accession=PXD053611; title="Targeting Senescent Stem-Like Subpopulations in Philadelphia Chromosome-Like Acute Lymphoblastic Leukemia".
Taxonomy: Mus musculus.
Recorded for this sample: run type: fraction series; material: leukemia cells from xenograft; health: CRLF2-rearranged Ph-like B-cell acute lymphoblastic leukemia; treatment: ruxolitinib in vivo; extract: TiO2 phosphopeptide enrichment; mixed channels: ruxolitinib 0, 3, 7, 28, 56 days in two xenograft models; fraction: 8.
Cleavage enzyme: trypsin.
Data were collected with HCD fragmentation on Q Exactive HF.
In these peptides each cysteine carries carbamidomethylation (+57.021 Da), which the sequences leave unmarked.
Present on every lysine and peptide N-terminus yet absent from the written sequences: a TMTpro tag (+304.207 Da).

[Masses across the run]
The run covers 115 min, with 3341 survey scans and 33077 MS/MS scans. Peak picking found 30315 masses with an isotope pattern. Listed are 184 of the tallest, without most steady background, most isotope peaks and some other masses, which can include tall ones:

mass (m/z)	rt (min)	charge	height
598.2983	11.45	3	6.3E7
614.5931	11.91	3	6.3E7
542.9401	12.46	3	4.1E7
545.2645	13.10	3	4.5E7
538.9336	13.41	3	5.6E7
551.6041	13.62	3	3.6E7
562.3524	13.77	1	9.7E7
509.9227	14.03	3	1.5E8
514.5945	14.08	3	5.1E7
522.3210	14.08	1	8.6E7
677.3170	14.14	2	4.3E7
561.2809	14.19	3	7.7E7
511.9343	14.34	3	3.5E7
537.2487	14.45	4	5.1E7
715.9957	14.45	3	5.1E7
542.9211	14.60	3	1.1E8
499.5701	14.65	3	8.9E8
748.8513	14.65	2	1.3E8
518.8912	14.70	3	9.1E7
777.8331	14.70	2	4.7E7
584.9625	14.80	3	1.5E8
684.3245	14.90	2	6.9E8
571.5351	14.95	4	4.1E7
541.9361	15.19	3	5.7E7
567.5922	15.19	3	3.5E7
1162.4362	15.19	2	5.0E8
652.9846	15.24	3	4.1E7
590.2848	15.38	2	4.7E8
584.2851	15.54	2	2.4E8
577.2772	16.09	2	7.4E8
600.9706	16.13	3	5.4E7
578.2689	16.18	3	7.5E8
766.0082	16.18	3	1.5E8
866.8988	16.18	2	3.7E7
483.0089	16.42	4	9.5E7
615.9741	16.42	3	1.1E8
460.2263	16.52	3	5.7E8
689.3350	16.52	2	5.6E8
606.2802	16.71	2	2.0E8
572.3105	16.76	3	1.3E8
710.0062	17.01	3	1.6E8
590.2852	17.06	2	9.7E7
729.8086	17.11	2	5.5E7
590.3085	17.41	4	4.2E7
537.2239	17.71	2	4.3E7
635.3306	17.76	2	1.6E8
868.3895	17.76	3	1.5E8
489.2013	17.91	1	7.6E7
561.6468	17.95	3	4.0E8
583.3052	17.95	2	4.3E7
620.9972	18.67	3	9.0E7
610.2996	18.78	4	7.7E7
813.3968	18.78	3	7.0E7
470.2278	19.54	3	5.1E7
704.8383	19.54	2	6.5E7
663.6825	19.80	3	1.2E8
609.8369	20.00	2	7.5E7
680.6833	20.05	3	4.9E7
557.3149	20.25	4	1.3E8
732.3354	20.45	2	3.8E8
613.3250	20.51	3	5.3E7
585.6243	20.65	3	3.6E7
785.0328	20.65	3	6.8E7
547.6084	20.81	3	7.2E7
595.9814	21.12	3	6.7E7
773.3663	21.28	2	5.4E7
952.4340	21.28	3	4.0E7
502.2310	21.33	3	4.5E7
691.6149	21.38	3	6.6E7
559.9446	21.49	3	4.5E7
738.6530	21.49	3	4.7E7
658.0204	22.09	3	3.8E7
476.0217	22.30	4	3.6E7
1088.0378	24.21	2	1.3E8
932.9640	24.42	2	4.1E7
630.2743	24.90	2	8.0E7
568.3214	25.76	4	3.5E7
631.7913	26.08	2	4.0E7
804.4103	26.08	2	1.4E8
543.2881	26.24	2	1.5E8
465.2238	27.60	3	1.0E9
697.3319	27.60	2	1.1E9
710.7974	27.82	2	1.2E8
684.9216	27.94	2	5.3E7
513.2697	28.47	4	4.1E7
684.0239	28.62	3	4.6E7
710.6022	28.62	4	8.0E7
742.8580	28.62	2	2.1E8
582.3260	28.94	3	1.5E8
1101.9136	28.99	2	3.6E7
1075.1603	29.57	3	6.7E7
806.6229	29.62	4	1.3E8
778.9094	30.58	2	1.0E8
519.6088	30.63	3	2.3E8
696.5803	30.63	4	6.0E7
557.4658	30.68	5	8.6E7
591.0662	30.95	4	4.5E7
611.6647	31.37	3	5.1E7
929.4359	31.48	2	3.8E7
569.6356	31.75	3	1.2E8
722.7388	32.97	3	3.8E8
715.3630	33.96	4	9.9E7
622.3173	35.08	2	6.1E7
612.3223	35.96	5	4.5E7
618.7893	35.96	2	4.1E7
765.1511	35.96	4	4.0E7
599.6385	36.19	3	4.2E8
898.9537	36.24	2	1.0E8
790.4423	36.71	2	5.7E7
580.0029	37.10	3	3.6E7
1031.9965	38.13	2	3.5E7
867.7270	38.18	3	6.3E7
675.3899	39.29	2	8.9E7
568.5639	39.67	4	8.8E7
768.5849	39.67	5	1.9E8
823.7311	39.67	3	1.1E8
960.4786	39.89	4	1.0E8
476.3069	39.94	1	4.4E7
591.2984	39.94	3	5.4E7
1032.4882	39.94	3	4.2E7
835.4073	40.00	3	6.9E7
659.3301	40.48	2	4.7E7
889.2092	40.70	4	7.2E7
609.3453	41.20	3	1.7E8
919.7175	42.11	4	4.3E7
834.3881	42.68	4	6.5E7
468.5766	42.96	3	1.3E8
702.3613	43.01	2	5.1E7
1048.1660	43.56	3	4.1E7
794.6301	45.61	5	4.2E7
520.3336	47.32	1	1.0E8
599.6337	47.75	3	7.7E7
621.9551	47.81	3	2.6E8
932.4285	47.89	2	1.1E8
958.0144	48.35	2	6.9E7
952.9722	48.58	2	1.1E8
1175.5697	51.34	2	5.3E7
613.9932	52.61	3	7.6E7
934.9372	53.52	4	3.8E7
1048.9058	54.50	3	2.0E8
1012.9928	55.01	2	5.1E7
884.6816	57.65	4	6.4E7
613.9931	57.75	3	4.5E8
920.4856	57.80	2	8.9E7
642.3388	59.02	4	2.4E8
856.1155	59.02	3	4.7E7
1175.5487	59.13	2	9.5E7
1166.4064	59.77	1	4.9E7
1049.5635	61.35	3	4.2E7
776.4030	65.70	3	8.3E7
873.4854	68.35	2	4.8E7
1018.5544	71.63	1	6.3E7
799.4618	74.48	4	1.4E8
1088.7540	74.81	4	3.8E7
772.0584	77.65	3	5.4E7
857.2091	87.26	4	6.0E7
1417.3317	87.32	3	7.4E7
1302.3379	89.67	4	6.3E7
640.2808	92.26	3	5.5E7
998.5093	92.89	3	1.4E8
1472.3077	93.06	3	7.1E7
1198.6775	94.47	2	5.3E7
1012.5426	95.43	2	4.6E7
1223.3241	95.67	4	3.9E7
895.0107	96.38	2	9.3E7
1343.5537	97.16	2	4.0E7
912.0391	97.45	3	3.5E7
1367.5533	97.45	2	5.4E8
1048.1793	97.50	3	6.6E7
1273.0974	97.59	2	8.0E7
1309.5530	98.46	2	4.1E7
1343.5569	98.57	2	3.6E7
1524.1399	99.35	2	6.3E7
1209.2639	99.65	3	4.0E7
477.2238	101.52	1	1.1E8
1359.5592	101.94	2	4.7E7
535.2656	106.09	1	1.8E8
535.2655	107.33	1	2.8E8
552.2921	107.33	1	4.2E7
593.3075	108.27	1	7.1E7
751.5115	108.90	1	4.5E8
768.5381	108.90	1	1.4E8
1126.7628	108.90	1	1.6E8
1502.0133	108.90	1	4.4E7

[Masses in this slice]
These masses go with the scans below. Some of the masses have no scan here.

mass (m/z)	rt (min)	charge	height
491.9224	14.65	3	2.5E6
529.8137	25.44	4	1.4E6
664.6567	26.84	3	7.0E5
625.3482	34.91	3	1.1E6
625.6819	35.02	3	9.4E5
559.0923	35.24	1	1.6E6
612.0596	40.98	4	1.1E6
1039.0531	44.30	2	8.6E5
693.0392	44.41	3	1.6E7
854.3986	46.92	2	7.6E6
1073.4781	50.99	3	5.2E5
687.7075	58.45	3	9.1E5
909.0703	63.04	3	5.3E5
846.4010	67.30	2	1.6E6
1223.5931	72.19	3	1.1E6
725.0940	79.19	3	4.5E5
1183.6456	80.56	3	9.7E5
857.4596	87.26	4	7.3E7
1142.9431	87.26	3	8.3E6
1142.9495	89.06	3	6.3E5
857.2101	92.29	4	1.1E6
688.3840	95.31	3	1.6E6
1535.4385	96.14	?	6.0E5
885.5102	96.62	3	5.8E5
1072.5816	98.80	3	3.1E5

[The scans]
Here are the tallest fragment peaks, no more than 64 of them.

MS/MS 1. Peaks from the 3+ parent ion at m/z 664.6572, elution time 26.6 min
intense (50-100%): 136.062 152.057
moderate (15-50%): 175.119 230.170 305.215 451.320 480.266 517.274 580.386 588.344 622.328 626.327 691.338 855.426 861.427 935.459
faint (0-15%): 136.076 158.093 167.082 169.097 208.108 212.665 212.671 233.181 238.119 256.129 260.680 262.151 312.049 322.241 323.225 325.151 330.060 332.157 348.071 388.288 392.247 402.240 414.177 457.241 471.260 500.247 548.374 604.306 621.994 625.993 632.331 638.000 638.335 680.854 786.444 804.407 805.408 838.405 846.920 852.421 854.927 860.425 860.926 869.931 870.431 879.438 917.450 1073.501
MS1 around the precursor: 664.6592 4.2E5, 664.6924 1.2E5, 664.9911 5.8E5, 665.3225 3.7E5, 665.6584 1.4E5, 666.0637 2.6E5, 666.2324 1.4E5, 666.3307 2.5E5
Peak assignments:
175.119  y1
262.151  y2
517.274  y5
604.306  y6
691.338  y7
838.405  y8
935.459  y9
402.240  b5++
158.093  y1-NH3
332.157  y3-NH3
500.247  y5-NH3
917.450  y9-H2O
588.344  b3-NH3
786.444  b5-NH3
480.266  b7-H3PO4++
238.119  internal GPT-H2O
256.129  internal GPT
305.215  tag ion
Ranking:
1) RSGPTSS[+79.9663]PFSSPASSR, fairly confident, 90%
2) RSGPTS[+79.9663]SPFSSPASSR, doubtful, 10%

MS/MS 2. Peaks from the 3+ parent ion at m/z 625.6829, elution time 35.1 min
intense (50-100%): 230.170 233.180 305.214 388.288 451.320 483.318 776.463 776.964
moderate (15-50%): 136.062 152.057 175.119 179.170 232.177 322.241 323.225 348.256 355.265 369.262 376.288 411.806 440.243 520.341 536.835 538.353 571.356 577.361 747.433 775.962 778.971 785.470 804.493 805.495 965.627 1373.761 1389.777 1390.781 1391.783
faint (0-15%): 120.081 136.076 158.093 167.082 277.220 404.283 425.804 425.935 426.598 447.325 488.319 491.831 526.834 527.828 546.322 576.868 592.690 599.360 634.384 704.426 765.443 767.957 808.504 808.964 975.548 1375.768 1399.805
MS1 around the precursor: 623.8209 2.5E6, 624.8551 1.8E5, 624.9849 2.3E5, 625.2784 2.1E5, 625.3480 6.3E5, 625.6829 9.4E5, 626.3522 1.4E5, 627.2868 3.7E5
Peak assignments:
451.320  y1
369.262  b1++
425.804  b2++
965.627  b3
483.318  b3++
526.834  b4++
520.341  y2-H3PO4
577.361  y3-H3PO4
592.690  prec-H3PO4+++
305.214  tag ion
Ranking:
1) KLDSM[+15.9949]GS[+79.9663]K picked at isotope +1, tentative, 45%

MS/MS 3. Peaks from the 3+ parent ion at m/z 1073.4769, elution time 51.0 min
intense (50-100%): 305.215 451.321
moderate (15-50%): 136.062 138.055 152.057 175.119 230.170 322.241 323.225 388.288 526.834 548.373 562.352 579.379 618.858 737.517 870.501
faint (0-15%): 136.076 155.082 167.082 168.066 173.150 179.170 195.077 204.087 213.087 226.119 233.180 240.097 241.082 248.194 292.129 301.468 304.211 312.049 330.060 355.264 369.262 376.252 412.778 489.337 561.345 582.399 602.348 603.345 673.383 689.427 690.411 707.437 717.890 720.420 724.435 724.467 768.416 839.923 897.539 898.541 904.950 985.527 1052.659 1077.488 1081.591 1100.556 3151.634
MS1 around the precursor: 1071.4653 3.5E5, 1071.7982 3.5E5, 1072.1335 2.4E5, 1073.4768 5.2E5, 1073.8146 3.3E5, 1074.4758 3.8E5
Peak assignments:
451.321  y1
579.379  y2
707.437  y3
870.501  y4
985.527  y5
1100.556  y6
737.517  b1
369.262  b1++
412.778  b2++
1052.659  b4
526.834  b4++
562.352  y2-NH3
689.427  y3-H2O
690.411  y3-NH3
561.345  b5-H3PO4++
618.858  b6-H3PO4++
136.076  Y immonium
305.215  tag ion
Ranking:
1) KSLDS[+79.9663]DES[+79.9663]EDEDDDYQQK, confident, 99%

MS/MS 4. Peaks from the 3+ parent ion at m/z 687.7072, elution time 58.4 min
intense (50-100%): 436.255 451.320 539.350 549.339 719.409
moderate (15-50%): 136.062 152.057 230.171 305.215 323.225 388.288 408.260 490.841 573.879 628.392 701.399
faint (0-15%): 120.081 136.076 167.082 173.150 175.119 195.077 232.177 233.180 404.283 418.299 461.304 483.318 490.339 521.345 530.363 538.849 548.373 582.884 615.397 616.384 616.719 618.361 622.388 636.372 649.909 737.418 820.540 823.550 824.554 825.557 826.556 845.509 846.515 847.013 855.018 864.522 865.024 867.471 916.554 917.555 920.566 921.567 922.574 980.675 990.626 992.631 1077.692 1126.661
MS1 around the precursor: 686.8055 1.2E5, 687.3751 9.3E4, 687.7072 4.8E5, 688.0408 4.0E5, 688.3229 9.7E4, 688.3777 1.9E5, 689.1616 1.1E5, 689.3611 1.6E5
Peak assignments:
451.320  y1
980.675  y3
490.841  y3++
436.255  b1
549.339  b2
636.372  b3
573.879  y5-H3PO4++
618.361  b3-H2O
719.409  b4-H3PO4
408.260  a1
521.345  a2
530.363  internal PK
305.215  tag ion
Ranking:
1) MIST[+79.9663]PS[+79.9663]PKK, confident, 98%

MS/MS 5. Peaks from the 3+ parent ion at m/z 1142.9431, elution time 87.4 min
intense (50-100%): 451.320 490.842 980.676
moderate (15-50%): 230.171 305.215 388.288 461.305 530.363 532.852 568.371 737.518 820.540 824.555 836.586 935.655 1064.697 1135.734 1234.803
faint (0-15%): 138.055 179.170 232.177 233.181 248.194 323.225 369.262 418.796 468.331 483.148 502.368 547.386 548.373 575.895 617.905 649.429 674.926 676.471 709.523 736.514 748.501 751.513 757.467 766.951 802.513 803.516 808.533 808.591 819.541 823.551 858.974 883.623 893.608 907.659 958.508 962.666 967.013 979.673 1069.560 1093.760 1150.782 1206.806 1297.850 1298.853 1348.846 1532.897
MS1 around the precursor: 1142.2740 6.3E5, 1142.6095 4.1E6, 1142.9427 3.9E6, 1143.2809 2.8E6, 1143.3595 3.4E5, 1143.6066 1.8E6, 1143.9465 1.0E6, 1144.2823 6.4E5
Peak assignments:
451.320  y1
737.518  b1
369.262  b1++
836.586  b2
418.796  b2++
935.655  b3
468.331  b3++
1348.846  b7
674.926  b7++
709.523  a1
808.591  a2
907.659  a3
305.215  tag ion
Ranking:
1) KVVVQEGLCVLVPCNFS[+79.9663]Y[+79.9663]LK picked at isotope +2, doubtful, 30%

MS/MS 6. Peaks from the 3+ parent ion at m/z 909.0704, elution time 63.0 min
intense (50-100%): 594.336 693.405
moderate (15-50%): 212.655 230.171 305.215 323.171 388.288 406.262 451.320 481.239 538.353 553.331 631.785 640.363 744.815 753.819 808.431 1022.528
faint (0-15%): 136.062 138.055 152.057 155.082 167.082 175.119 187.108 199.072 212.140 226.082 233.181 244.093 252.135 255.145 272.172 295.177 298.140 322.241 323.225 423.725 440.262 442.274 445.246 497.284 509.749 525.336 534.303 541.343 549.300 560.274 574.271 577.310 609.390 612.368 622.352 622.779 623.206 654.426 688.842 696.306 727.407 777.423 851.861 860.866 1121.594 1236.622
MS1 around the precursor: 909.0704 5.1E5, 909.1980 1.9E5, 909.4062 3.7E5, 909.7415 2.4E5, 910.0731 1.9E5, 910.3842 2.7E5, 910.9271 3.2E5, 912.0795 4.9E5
Peak assignments:
175.119  y1
272.172  y2
440.262  y4
497.284  y5
594.336  y6
693.405  y7
808.431  y8
1022.528  y10
1121.594  y11
1236.622  y12
406.262  b1
553.331  b2
640.363  b3
777.423  b4
255.145  y2-NH3
577.310  y6-NH3
445.246  y9-H2O++
622.352  b3-H2O
423.725  b5-H3PO4++
481.239  b6-H3PO4++
509.749  b7-H3PO4++
574.271  b8-H3PO4++
631.785  b9-H3PO4++
696.306  b10-H3PO4++
753.819  b11-H3PO4++
860.866  b13-H3PO4++
525.336  a2
612.368  a3
155.082  internal PG
252.135  internal PGP
323.171  internal PGPA
305.215  tag ion
Ranking:
1) TFSHS[+79.9663]DGEDEDVDVDVPGPAPR, confident, 99%

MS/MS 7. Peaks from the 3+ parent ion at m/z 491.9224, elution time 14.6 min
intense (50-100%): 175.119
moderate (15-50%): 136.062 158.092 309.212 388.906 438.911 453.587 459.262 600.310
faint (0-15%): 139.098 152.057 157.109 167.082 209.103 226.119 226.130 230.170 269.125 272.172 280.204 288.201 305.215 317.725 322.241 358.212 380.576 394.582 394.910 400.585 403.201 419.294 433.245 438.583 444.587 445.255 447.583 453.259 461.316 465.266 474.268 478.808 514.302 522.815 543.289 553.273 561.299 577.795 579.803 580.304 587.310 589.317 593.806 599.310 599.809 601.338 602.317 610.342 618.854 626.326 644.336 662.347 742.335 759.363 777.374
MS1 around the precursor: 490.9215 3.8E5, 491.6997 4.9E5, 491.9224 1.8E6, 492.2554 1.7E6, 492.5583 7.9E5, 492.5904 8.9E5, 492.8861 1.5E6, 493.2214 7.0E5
Peak assignments:
175.119  y1
474.268  y4
561.299  y5
461.316  b1
309.212  b2++
157.109  y1-H2O
158.092  y1-NH3
543.289  y5-H2O
644.336  y6-H3PO4
759.363  y7-H3PO4
358.212  b3-NH3++
601.338  b8-H3PO4++
459.262  prec-H3PO4+++
305.215  tag ion
Ranking:
1) RRDT[+79.9663]SGLER, tentative, 60%
2) RRDTS[+79.9663]GLER, tentative, 40%

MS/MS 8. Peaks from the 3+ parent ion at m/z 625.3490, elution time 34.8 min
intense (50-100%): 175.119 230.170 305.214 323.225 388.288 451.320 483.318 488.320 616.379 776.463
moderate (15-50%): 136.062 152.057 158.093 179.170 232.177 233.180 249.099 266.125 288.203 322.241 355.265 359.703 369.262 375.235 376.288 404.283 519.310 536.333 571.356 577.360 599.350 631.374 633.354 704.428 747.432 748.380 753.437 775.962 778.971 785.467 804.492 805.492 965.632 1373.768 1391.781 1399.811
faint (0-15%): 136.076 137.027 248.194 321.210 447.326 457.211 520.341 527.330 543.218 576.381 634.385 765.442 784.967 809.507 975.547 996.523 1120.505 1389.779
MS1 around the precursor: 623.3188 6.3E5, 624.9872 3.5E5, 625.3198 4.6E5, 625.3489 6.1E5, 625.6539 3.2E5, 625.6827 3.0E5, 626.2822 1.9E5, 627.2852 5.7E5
Peak assignments:
451.320  y1
369.262  b1++
965.632  b3
483.318  b3++
520.341  y2-H3PO4
577.360  y3-H3PO4
1120.505  y7-NH3
305.214  tag ion
Ranking:
1) KLDSM[+15.9949]GS[+79.9663]K, fairly confident, 90%

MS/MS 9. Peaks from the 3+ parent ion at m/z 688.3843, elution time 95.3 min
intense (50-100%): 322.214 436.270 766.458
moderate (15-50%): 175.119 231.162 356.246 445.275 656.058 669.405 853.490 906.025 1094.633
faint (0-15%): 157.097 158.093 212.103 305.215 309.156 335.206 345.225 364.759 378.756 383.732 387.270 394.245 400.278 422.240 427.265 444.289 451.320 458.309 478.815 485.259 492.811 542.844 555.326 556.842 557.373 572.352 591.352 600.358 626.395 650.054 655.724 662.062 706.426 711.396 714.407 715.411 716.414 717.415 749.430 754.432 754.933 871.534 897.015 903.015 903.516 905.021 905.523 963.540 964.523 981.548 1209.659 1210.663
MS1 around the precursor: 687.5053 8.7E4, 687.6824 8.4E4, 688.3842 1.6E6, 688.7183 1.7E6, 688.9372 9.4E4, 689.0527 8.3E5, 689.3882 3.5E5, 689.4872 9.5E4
Peak assignments:
175.119  y1
345.225  y3
458.309  y4
572.352  y5
669.405  y6
335.206  y6++
766.458  y7
383.732  y7++
853.490  y8
981.548  y9
1094.633  y10
1209.659  y11
231.162  b1++
485.259  b5++
1210.663  b7
158.093  y1-NH3
555.326  y5-NH3
749.430  y7-NH3
963.540  y9-H2O
964.523  y9-NH3
557.373  b2-NH3
322.214  b3-H3PO4++
378.756  b4-H3PO4++
871.534  b5-H3PO4
436.270  b5-H3PO4++
492.811  b6-H3PO4++
556.842  b7-H3PO4++
600.358  b8-H3PO4++
754.432  b11-H3PO4++
655.724  prec-H3PO4+++
212.103  internal PN
309.156  internal PPN
422.240  internal PPNI
305.215  tag ion
754.933  b11-H3PO4++ isotope
Ranking:
1) RLS[+79.9663]LDIQSPPNIGLR, confident, 99%

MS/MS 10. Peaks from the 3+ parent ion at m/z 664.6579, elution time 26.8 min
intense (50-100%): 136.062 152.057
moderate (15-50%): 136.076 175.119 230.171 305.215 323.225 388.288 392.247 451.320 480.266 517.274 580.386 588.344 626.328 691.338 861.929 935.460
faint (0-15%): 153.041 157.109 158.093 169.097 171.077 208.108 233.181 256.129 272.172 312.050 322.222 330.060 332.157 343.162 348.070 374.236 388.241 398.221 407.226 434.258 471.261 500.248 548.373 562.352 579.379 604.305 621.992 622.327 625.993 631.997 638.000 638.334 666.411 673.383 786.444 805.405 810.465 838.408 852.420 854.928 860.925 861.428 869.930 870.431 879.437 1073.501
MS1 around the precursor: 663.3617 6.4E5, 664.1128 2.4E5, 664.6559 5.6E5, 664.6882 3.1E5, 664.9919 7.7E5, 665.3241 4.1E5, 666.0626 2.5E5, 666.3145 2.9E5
Same precursor as scan 1 and at about the same time. Shared peaks include that scan's y1, y5, y6, y7, y8 and y9.
Peak assignments:
175.119  y1
517.274  y5
604.305  y6
691.338  y7
838.408  y8
935.460  y9
157.109  y1-H2O
158.093  y1-NH3
332.157  y3-NH3
500.248  y5-NH3
588.344  b3-NH3
786.444  b5-NH3
480.266  b7-H3PO4++
631.997  prec-H3PO4+++
256.129  internal GPT
343.162  internal SGPT
305.215  tag ion
Ranking:
1) RSGPTSS[+79.9663]PFSSPASSR, leaning, 75%
2) RSGPTS[+79.9663]SPFSSPASSR, doubtful, 10%

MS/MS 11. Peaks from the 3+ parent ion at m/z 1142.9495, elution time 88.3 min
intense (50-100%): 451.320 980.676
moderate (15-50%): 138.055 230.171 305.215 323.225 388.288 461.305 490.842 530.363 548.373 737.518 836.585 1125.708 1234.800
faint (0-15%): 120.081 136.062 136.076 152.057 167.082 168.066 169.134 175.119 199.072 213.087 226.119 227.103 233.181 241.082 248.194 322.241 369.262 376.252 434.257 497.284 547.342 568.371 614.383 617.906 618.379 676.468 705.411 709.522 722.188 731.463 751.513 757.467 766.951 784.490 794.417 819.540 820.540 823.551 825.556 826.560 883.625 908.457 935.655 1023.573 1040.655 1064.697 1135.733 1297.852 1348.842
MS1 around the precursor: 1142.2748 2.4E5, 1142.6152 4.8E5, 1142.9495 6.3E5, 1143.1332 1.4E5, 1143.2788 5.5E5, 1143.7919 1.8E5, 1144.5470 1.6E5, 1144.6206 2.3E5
Peak assignments: none made
Ranking: unidentified

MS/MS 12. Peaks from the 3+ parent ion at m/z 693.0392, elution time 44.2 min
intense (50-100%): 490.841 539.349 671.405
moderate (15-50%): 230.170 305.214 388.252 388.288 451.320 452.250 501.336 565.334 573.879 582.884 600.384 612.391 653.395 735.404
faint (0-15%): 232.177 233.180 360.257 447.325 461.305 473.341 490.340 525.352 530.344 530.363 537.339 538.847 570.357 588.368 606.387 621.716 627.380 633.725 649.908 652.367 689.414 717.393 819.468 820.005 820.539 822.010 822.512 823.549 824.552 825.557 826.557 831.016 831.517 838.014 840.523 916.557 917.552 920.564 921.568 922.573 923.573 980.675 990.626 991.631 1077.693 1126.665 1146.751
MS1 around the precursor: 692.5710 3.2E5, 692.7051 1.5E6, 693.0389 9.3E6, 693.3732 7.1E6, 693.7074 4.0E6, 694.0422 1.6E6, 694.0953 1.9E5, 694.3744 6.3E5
Relative to scan 4, this peptide measures about 16.00 Da heavier. The peaks in common include that scan's y1, y3 and y3++. Shifted by that mass: that scan's b1 to 452.250, b2 to 565.334, b3 to 652.367.
Peak assignments:
451.320  y1
980.675  y3
490.841  y3++
452.250  b1
565.334  b2
652.367  b3
525.352  y4-H3PO4++
1146.751  y5-H3PO4
573.879  y5-H3PO4++
501.336  b2-CH4SO
588.368  b3-CH4SO
735.404  b4-H3PO4
537.339  a2
305.214  tag ion
Ranking:
1) M[+15.9949]IST[+79.9663]PS[+79.9663]PKK, confident, 98%

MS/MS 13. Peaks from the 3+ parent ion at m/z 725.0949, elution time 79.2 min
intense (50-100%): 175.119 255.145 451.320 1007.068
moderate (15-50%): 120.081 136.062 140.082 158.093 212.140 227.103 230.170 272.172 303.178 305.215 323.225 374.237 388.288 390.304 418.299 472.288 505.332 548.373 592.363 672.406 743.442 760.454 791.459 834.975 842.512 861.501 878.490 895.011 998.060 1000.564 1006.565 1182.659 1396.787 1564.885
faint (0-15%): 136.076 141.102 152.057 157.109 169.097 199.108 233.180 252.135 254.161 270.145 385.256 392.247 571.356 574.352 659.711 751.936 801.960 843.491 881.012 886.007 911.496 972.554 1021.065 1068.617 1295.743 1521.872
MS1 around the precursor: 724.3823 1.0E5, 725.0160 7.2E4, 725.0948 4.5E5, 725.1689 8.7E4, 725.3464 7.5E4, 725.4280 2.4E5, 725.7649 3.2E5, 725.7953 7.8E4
Peak assignments:
175.119  y1
272.172  y2
385.256  y3
472.288  y4
571.356  y5
672.406  y6
743.442  y7
842.512  y8
791.459  y15++
834.975  y16++
878.490  y17++
418.299  b1
505.332  b2
592.363  b3
760.454  b5
861.501  b6
801.960  b13++
895.011  b15++
157.109  y1-H2O
158.093  y1-NH3
254.161  y2-H2O
255.145  y2-NH3
1068.617  y10-NH3
1182.659  y11-NH3
1295.743  y12-NH3
1396.787  y13-NH3
1564.885  y15-NH3
574.352  b3-H2O
843.491  b6-H2O
886.007  b15-H2O++
390.304  a1
141.102  internal PA-CO
169.097  internal PA
252.135  internal PAT-H2O
270.145  internal PAT
305.215  tag ion
Ranking:
1) LSSPATLNSRVATVSLPR, confident, 99%

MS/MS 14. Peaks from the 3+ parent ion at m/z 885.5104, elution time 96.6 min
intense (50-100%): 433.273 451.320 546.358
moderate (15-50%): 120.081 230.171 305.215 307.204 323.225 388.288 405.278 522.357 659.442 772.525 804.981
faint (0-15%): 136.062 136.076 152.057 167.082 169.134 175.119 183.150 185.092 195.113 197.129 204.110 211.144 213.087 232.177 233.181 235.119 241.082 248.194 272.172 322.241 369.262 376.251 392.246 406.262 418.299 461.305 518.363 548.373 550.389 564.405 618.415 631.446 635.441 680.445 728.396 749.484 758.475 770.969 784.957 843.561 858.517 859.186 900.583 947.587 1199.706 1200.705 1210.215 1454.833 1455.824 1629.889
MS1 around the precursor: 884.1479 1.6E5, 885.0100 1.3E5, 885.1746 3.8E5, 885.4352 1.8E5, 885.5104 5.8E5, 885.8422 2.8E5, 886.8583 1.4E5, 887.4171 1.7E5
Peak assignments:
451.320  y1
522.357  y2
635.441  y3
749.484  y4
947.587  y6
433.273  b1
546.358  b2
659.442  b3
772.525  b4
843.561  b5
900.583  b6
618.415  y3-NH3
804.981  b13-H3PO4++
405.278  a1
518.363  a2
631.446  a3
305.215  tag ion
Ranking:
1) QLLLAGLQNAGRS[+79.9663]PTNLAK picked at isotope +1, confident, 99%

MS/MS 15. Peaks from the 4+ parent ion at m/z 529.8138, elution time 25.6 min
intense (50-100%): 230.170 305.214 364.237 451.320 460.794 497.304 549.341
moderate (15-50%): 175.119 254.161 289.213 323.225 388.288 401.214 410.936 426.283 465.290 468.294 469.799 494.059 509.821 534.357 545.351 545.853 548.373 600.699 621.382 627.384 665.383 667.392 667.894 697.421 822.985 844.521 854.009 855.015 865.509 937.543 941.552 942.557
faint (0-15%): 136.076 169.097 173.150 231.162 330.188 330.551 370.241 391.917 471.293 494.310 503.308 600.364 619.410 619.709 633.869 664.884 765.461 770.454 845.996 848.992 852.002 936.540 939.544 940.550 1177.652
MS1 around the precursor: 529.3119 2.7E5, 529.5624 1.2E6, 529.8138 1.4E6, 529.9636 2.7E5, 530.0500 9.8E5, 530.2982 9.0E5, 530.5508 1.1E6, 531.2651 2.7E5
Peak assignments:
451.320  y1
548.373  y2
471.293  b2-H3PO4
305.214  tag ion
Ranking:
1) S[+79.9663]PGRRFSGILLPK, tentative, 45%
2) SPGRRFS[+79.9663]GILLPK, tentative, 45%

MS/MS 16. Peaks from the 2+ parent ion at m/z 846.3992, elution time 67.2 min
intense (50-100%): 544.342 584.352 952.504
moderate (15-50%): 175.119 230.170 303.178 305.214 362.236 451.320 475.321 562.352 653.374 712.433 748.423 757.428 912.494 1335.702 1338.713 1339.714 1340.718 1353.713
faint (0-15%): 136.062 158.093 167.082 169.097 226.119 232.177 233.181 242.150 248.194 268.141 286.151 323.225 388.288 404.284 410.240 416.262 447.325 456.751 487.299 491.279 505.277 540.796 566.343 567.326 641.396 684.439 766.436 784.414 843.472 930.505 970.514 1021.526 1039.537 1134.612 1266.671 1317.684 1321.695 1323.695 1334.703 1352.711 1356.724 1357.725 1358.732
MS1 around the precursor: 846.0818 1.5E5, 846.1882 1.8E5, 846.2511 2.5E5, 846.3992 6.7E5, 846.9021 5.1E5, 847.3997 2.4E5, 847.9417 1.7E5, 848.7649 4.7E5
Peak assignments:
175.119  y1
303.178  y2
416.262  y3
487.299  y4
584.352  y5
362.236  b1
475.321  b2
158.093  y1-NH3
286.151  y2-NH3
567.326  y5-NH3
653.374  y6-H3PO4
784.414  y7-H3PO4
952.504  y9-H3PO4
544.342  b3-H3PO4
641.396  b4-H3PO4
712.433  b5-H3PO4
843.472  b6-H3PO4
447.325  a2
169.097  internal PA
242.150  internal LQ
410.240  internal PALQ
305.214  tag ion
Ranking:
1) GLS[+79.9663]PAMS[+79.9663]PALQR, confident, 99%

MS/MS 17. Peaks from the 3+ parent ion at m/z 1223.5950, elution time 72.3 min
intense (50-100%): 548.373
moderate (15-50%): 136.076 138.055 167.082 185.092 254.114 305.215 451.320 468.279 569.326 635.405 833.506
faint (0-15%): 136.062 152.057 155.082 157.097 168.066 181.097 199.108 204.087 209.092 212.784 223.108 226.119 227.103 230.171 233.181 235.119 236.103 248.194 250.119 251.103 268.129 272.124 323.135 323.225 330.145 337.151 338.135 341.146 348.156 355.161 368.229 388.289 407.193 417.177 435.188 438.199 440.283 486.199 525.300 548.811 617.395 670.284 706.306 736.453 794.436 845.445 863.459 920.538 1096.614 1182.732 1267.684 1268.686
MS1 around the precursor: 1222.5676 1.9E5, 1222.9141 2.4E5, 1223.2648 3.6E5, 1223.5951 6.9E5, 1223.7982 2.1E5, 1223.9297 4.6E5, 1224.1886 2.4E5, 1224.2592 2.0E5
Peak assignments:
451.320  y1
548.373  y2
635.405  y3
736.453  y4
833.506  y5
920.538  y6
1267.684  y9
468.279  b1
569.326  b2
794.436  b4
617.395  y3-H2O
863.459  b5-H3PO4
440.283  a1
157.097  internal PS-CO
167.082  internal PS-H2O
181.097  internal TP-H2O
185.092  internal PS
199.108  internal TP
223.108  internal SY-CO
226.119  internal PQ
251.103  internal SY
254.114  internal PSS-H2O
272.124  internal PSS
330.145  internal PSY-H2O
338.135  internal SYS
348.156  internal PSY
435.188  internal SPSY
136.076  Y immonium
305.215  tag ion
1268.686  y9 isotope
Ranking:
1) YTPQS[+79.9663]PTYTPSSPSYSPSSPSYSPTSPK picked at isotope +2, tentative, 50%
2) YTPQSPTYT[+79.9663]PSSPSYSPSSPSYSPTSPK picked at isotope +2, doubtful, 10%
3) YTPQSPTYTPSSPSYS[+79.9663]PSSPSYSPTSPK picked at isotope +2, doubtful, 5%
4) YTPQSPTYTPSS[+79.9663]PSYSPSSPSYSPTSPK picked at isotope +2, doubtful, 5%

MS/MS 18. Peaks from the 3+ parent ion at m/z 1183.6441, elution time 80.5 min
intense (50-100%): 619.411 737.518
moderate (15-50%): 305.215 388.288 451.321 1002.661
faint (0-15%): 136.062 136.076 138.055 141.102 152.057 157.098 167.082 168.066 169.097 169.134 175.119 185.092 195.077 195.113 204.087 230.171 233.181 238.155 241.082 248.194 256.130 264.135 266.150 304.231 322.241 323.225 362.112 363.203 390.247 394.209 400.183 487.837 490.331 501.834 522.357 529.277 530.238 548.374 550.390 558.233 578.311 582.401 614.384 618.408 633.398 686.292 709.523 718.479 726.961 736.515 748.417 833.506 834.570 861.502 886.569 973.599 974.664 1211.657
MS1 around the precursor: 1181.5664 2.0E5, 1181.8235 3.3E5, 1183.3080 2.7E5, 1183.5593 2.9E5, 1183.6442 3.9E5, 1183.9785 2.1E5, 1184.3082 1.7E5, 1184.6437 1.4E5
Peak assignments:
451.321  y1
522.357  y2
619.411  y3
718.479  y4
886.569  y6
973.599  y7
737.518  b1
834.570  b2
1002.661  b4
501.834  b4++
633.398  b7-H3PO4++
709.523  a1
974.664  a4
141.102  internal PA-CO
157.098  internal SP-CO
167.082  internal SP-H2O
169.097  internal PA
185.092  internal SP
195.113  internal PP
256.130  internal SPA
266.150  internal PPA
362.112  internal PPS[+79.9663]
363.203  internal PPAP
400.183  internal SQSP
558.233  internal PPS[+79.9663]PV
686.292  internal PPS[+79.9663]PVQ
305.215  tag ion
Ranking:
1) KPPAPPS[+79.9663]PVQSQSPSTNWSPAVPAK picked at isotope +1, tentative, 60%
2) KPPAPPSPVQSQS[+79.9663]PSTNWSPAVPAK picked at isotope +1, doubtful, 15%

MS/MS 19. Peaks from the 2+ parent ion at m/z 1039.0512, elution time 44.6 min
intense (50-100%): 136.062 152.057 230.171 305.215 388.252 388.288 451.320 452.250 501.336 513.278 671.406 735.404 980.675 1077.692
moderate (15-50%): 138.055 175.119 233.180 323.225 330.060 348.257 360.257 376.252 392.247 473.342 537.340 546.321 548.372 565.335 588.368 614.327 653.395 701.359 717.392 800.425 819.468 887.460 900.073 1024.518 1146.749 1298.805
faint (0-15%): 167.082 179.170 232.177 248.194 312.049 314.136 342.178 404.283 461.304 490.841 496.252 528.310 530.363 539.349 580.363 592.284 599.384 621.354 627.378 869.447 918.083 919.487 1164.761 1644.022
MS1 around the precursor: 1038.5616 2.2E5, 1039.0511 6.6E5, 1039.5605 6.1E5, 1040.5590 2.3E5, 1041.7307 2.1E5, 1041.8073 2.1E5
The same neutral mass as scan 12, at another charge and at about the same time. The peaks in common include that scan's b1, b2, y1 and y3.
Peak assignments:
451.320  y1
980.675  y3
452.250  b1
565.335  b2
1146.749  y5-H3PO4
501.336  b2-CH4SO
588.368  b3-CH4SO
735.404  b4-H3PO4
537.340  a2
305.215  tag ion
Ranking:
1) M[+15.9949]IST[+79.9663]PS[+79.9663]PKK, fairly confident, 85%
2) M[+15.9949]IS[+79.9663]TPS[+79.9663]PKK, doubtful, 10%

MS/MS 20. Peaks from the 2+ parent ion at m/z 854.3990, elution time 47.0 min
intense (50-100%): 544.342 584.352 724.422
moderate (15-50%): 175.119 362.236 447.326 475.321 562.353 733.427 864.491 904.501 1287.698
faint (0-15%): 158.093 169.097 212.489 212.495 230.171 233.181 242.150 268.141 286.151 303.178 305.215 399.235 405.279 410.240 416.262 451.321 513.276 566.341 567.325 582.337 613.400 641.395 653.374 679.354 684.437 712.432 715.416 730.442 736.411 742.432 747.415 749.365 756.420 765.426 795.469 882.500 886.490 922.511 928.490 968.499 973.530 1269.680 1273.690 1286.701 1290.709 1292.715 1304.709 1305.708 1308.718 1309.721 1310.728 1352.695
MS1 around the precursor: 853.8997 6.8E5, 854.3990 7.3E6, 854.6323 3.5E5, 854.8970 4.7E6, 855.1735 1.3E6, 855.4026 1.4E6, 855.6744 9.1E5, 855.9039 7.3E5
Compared with scan 16, the neutral mass is about 16.00 Da heavier. The peaks in common include scan 16's b1, b2, y1, y2, y3 and y5.
Peak assignments:
175.119  y1
303.178  y2
416.262  y3
584.352  y5
362.236  b1
475.321  b2
158.093  y1-NH3
286.151  y2-NH3
399.235  y3-NH3
567.325  y5-NH3
653.374  y6-H3PO4
968.499  y9-H3PO4
544.342  b3-H3PO4
641.395  b4-H3PO4
712.432  b5-H3PO4
447.326  a2
169.097  internal PA
242.150  internal LQ
410.240  internal PALQ
305.215  tag ion
Ranking:
1) GLS[+79.9663]PAM[+15.9949]S[+79.9663]PALQR, confident, 99%

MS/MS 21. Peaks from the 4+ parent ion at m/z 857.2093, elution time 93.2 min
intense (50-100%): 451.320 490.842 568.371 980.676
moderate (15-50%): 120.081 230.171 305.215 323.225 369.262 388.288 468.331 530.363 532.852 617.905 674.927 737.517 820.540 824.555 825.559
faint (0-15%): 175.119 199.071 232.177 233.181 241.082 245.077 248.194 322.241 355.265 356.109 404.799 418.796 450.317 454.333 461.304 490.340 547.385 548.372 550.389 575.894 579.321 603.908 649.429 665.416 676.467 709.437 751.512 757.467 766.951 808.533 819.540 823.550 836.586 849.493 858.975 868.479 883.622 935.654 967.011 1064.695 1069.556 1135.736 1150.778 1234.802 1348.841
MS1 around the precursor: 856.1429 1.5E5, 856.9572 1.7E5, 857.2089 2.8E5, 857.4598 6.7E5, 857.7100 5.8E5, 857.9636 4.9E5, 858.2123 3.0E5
Peak assignments:
451.320  y1
737.517  b1
369.262  b1++
836.586  b2
418.796  b2++
935.654  b3
468.331  b3++
1348.841  b7
674.927  b7++
120.081  F immonium
305.215  tag ion
Ranking:
1) KVVVQEGLCVLVPCNFS[+79.9663]Y[+79.9663]LK picked at isotope +1, doubtful, 35%

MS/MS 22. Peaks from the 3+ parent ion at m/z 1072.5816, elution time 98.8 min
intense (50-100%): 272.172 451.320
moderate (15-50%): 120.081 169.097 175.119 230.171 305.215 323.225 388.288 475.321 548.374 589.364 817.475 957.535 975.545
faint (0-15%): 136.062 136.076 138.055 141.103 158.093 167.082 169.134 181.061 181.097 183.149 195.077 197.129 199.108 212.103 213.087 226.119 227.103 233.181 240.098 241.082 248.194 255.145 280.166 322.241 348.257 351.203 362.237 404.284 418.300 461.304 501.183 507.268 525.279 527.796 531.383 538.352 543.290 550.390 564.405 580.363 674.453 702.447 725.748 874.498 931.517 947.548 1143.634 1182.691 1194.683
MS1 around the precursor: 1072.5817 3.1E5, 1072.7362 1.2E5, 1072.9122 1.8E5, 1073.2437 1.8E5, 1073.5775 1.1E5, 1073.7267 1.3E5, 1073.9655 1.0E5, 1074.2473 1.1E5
Peak assignments:
175.119  y1
272.172  y2
362.237  b1
475.321  b2
589.364  b3
702.447  b4
817.475  b5
874.498  b6
975.545  b7
1143.634  b9
158.093  y1-NH3
255.145  y2-NH3
525.279  y5-H3PO4
931.517  y16-H3PO4++
957.535  b7-H2O
674.453  a4
947.548  a7
120.081  F immonium
305.215  tag ion
Ranking:
1) GLNLDGTPALSTLGGFSPASKPSS[+79.9663]PR, doubtful, 35%
2) GLNLDGTPALSTLGGFS[+79.9663]PASKPSSPR, doubtful, 25%
3) GLNLDGTPALS[+79.9663]TLGGFSPASKPSSPR, doubtful, 10%
4) GLNLDGTPALSTLGGFSPAS[+79.9663]KPSSPR, doubtful, 10%

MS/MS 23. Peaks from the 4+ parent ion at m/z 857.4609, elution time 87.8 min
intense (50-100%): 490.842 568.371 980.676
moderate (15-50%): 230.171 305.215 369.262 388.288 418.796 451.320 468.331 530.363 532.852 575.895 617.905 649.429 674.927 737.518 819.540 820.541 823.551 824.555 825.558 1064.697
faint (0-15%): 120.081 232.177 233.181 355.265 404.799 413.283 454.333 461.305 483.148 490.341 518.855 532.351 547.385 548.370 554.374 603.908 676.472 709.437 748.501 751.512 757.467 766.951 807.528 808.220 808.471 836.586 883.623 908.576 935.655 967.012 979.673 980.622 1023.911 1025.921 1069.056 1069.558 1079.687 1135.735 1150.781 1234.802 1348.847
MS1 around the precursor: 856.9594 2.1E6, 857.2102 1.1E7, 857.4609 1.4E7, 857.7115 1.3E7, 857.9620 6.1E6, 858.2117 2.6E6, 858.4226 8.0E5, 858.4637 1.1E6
Peak assignments:
451.320  y1
737.518  b1
369.262  b1++
836.586  b2
418.796  b2++
935.655  b3
468.331  b3++
1348.847  b7
674.927  b7++
120.081  F immonium
305.215  tag ion
Ranking:
1) KVVVQEGLCVLVPCNFS[+79.9663]Y[+79.9663]LK picked at isotope +2, doubtful, 35%

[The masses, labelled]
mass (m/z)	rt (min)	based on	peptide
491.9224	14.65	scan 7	RRDT[+79.9663]SGLER (site uncertain)
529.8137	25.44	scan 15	S[+79.9663]PGRRFSGILLPK (site uncertain)
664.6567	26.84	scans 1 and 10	RSGPTSS[+79.9663]PFSSPASSR (site uncertain)
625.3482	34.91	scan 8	KLDSM[+15.9949]GS[+79.9663]K
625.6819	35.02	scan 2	KLDSM[+15.9949]GS[+79.9663]K picked at isotope +1 (only a guess)
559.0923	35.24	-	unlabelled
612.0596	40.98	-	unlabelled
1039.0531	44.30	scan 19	M[+15.9949]IST[+79.9663]PS[+79.9663]PKK (site uncertain)
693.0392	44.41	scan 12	M[+15.9949]IST[+79.9663]PS[+79.9663]PKK
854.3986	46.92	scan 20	GLS[+79.9663]PAM[+15.9949]S[+79.9663]PALQR
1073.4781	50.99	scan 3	KSLDS[+79.9663]DES[+79.9663]EDEDDDYQQK
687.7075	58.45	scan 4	MIST[+79.9663]PS[+79.9663]PKK
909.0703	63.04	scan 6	TFSHS[+79.9663]DGEDEDVDVDVPGPAPR
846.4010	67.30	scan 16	GLS[+79.9663]PAMS[+79.9663]PALQR
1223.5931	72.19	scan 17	YTPQS[+79.9663]PTYTPSSPSYSPSSPSYSPTSPK picked at isotope +2 (uncertain)
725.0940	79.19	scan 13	LSSPATLNSRVATVSLPR
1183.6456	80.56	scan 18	KPPAPPS[+79.9663]PVQSQSPSTNWSPAVPAK picked at isotope +1 (uncertain)
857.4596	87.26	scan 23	KVVVQEGLCVLVPCNFS[+79.9663]Y[+79.9663]LK picked at isotope +2 (only a guess)
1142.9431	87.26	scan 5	KVVVQEGLCVLVPCNFS[+79.9663]Y[+79.9663]LK picked at isotope +2 (only a guess)
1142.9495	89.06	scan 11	unlabelled
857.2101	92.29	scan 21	KVVVQEGLCVLVPCNFS[+79.9663]Y[+79.9663]LK picked at isotope +1 (only a guess)
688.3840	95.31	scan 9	RLS[+79.9663]LDIQSPPNIGLR
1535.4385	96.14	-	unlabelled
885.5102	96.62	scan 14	QLLLAGLQNAGRS[+79.9663]PTNLAK picked at isotope +1
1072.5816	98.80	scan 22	GLNLDGTPALSTLGGFSPASKPSS[+79.9663]PR (only a guess)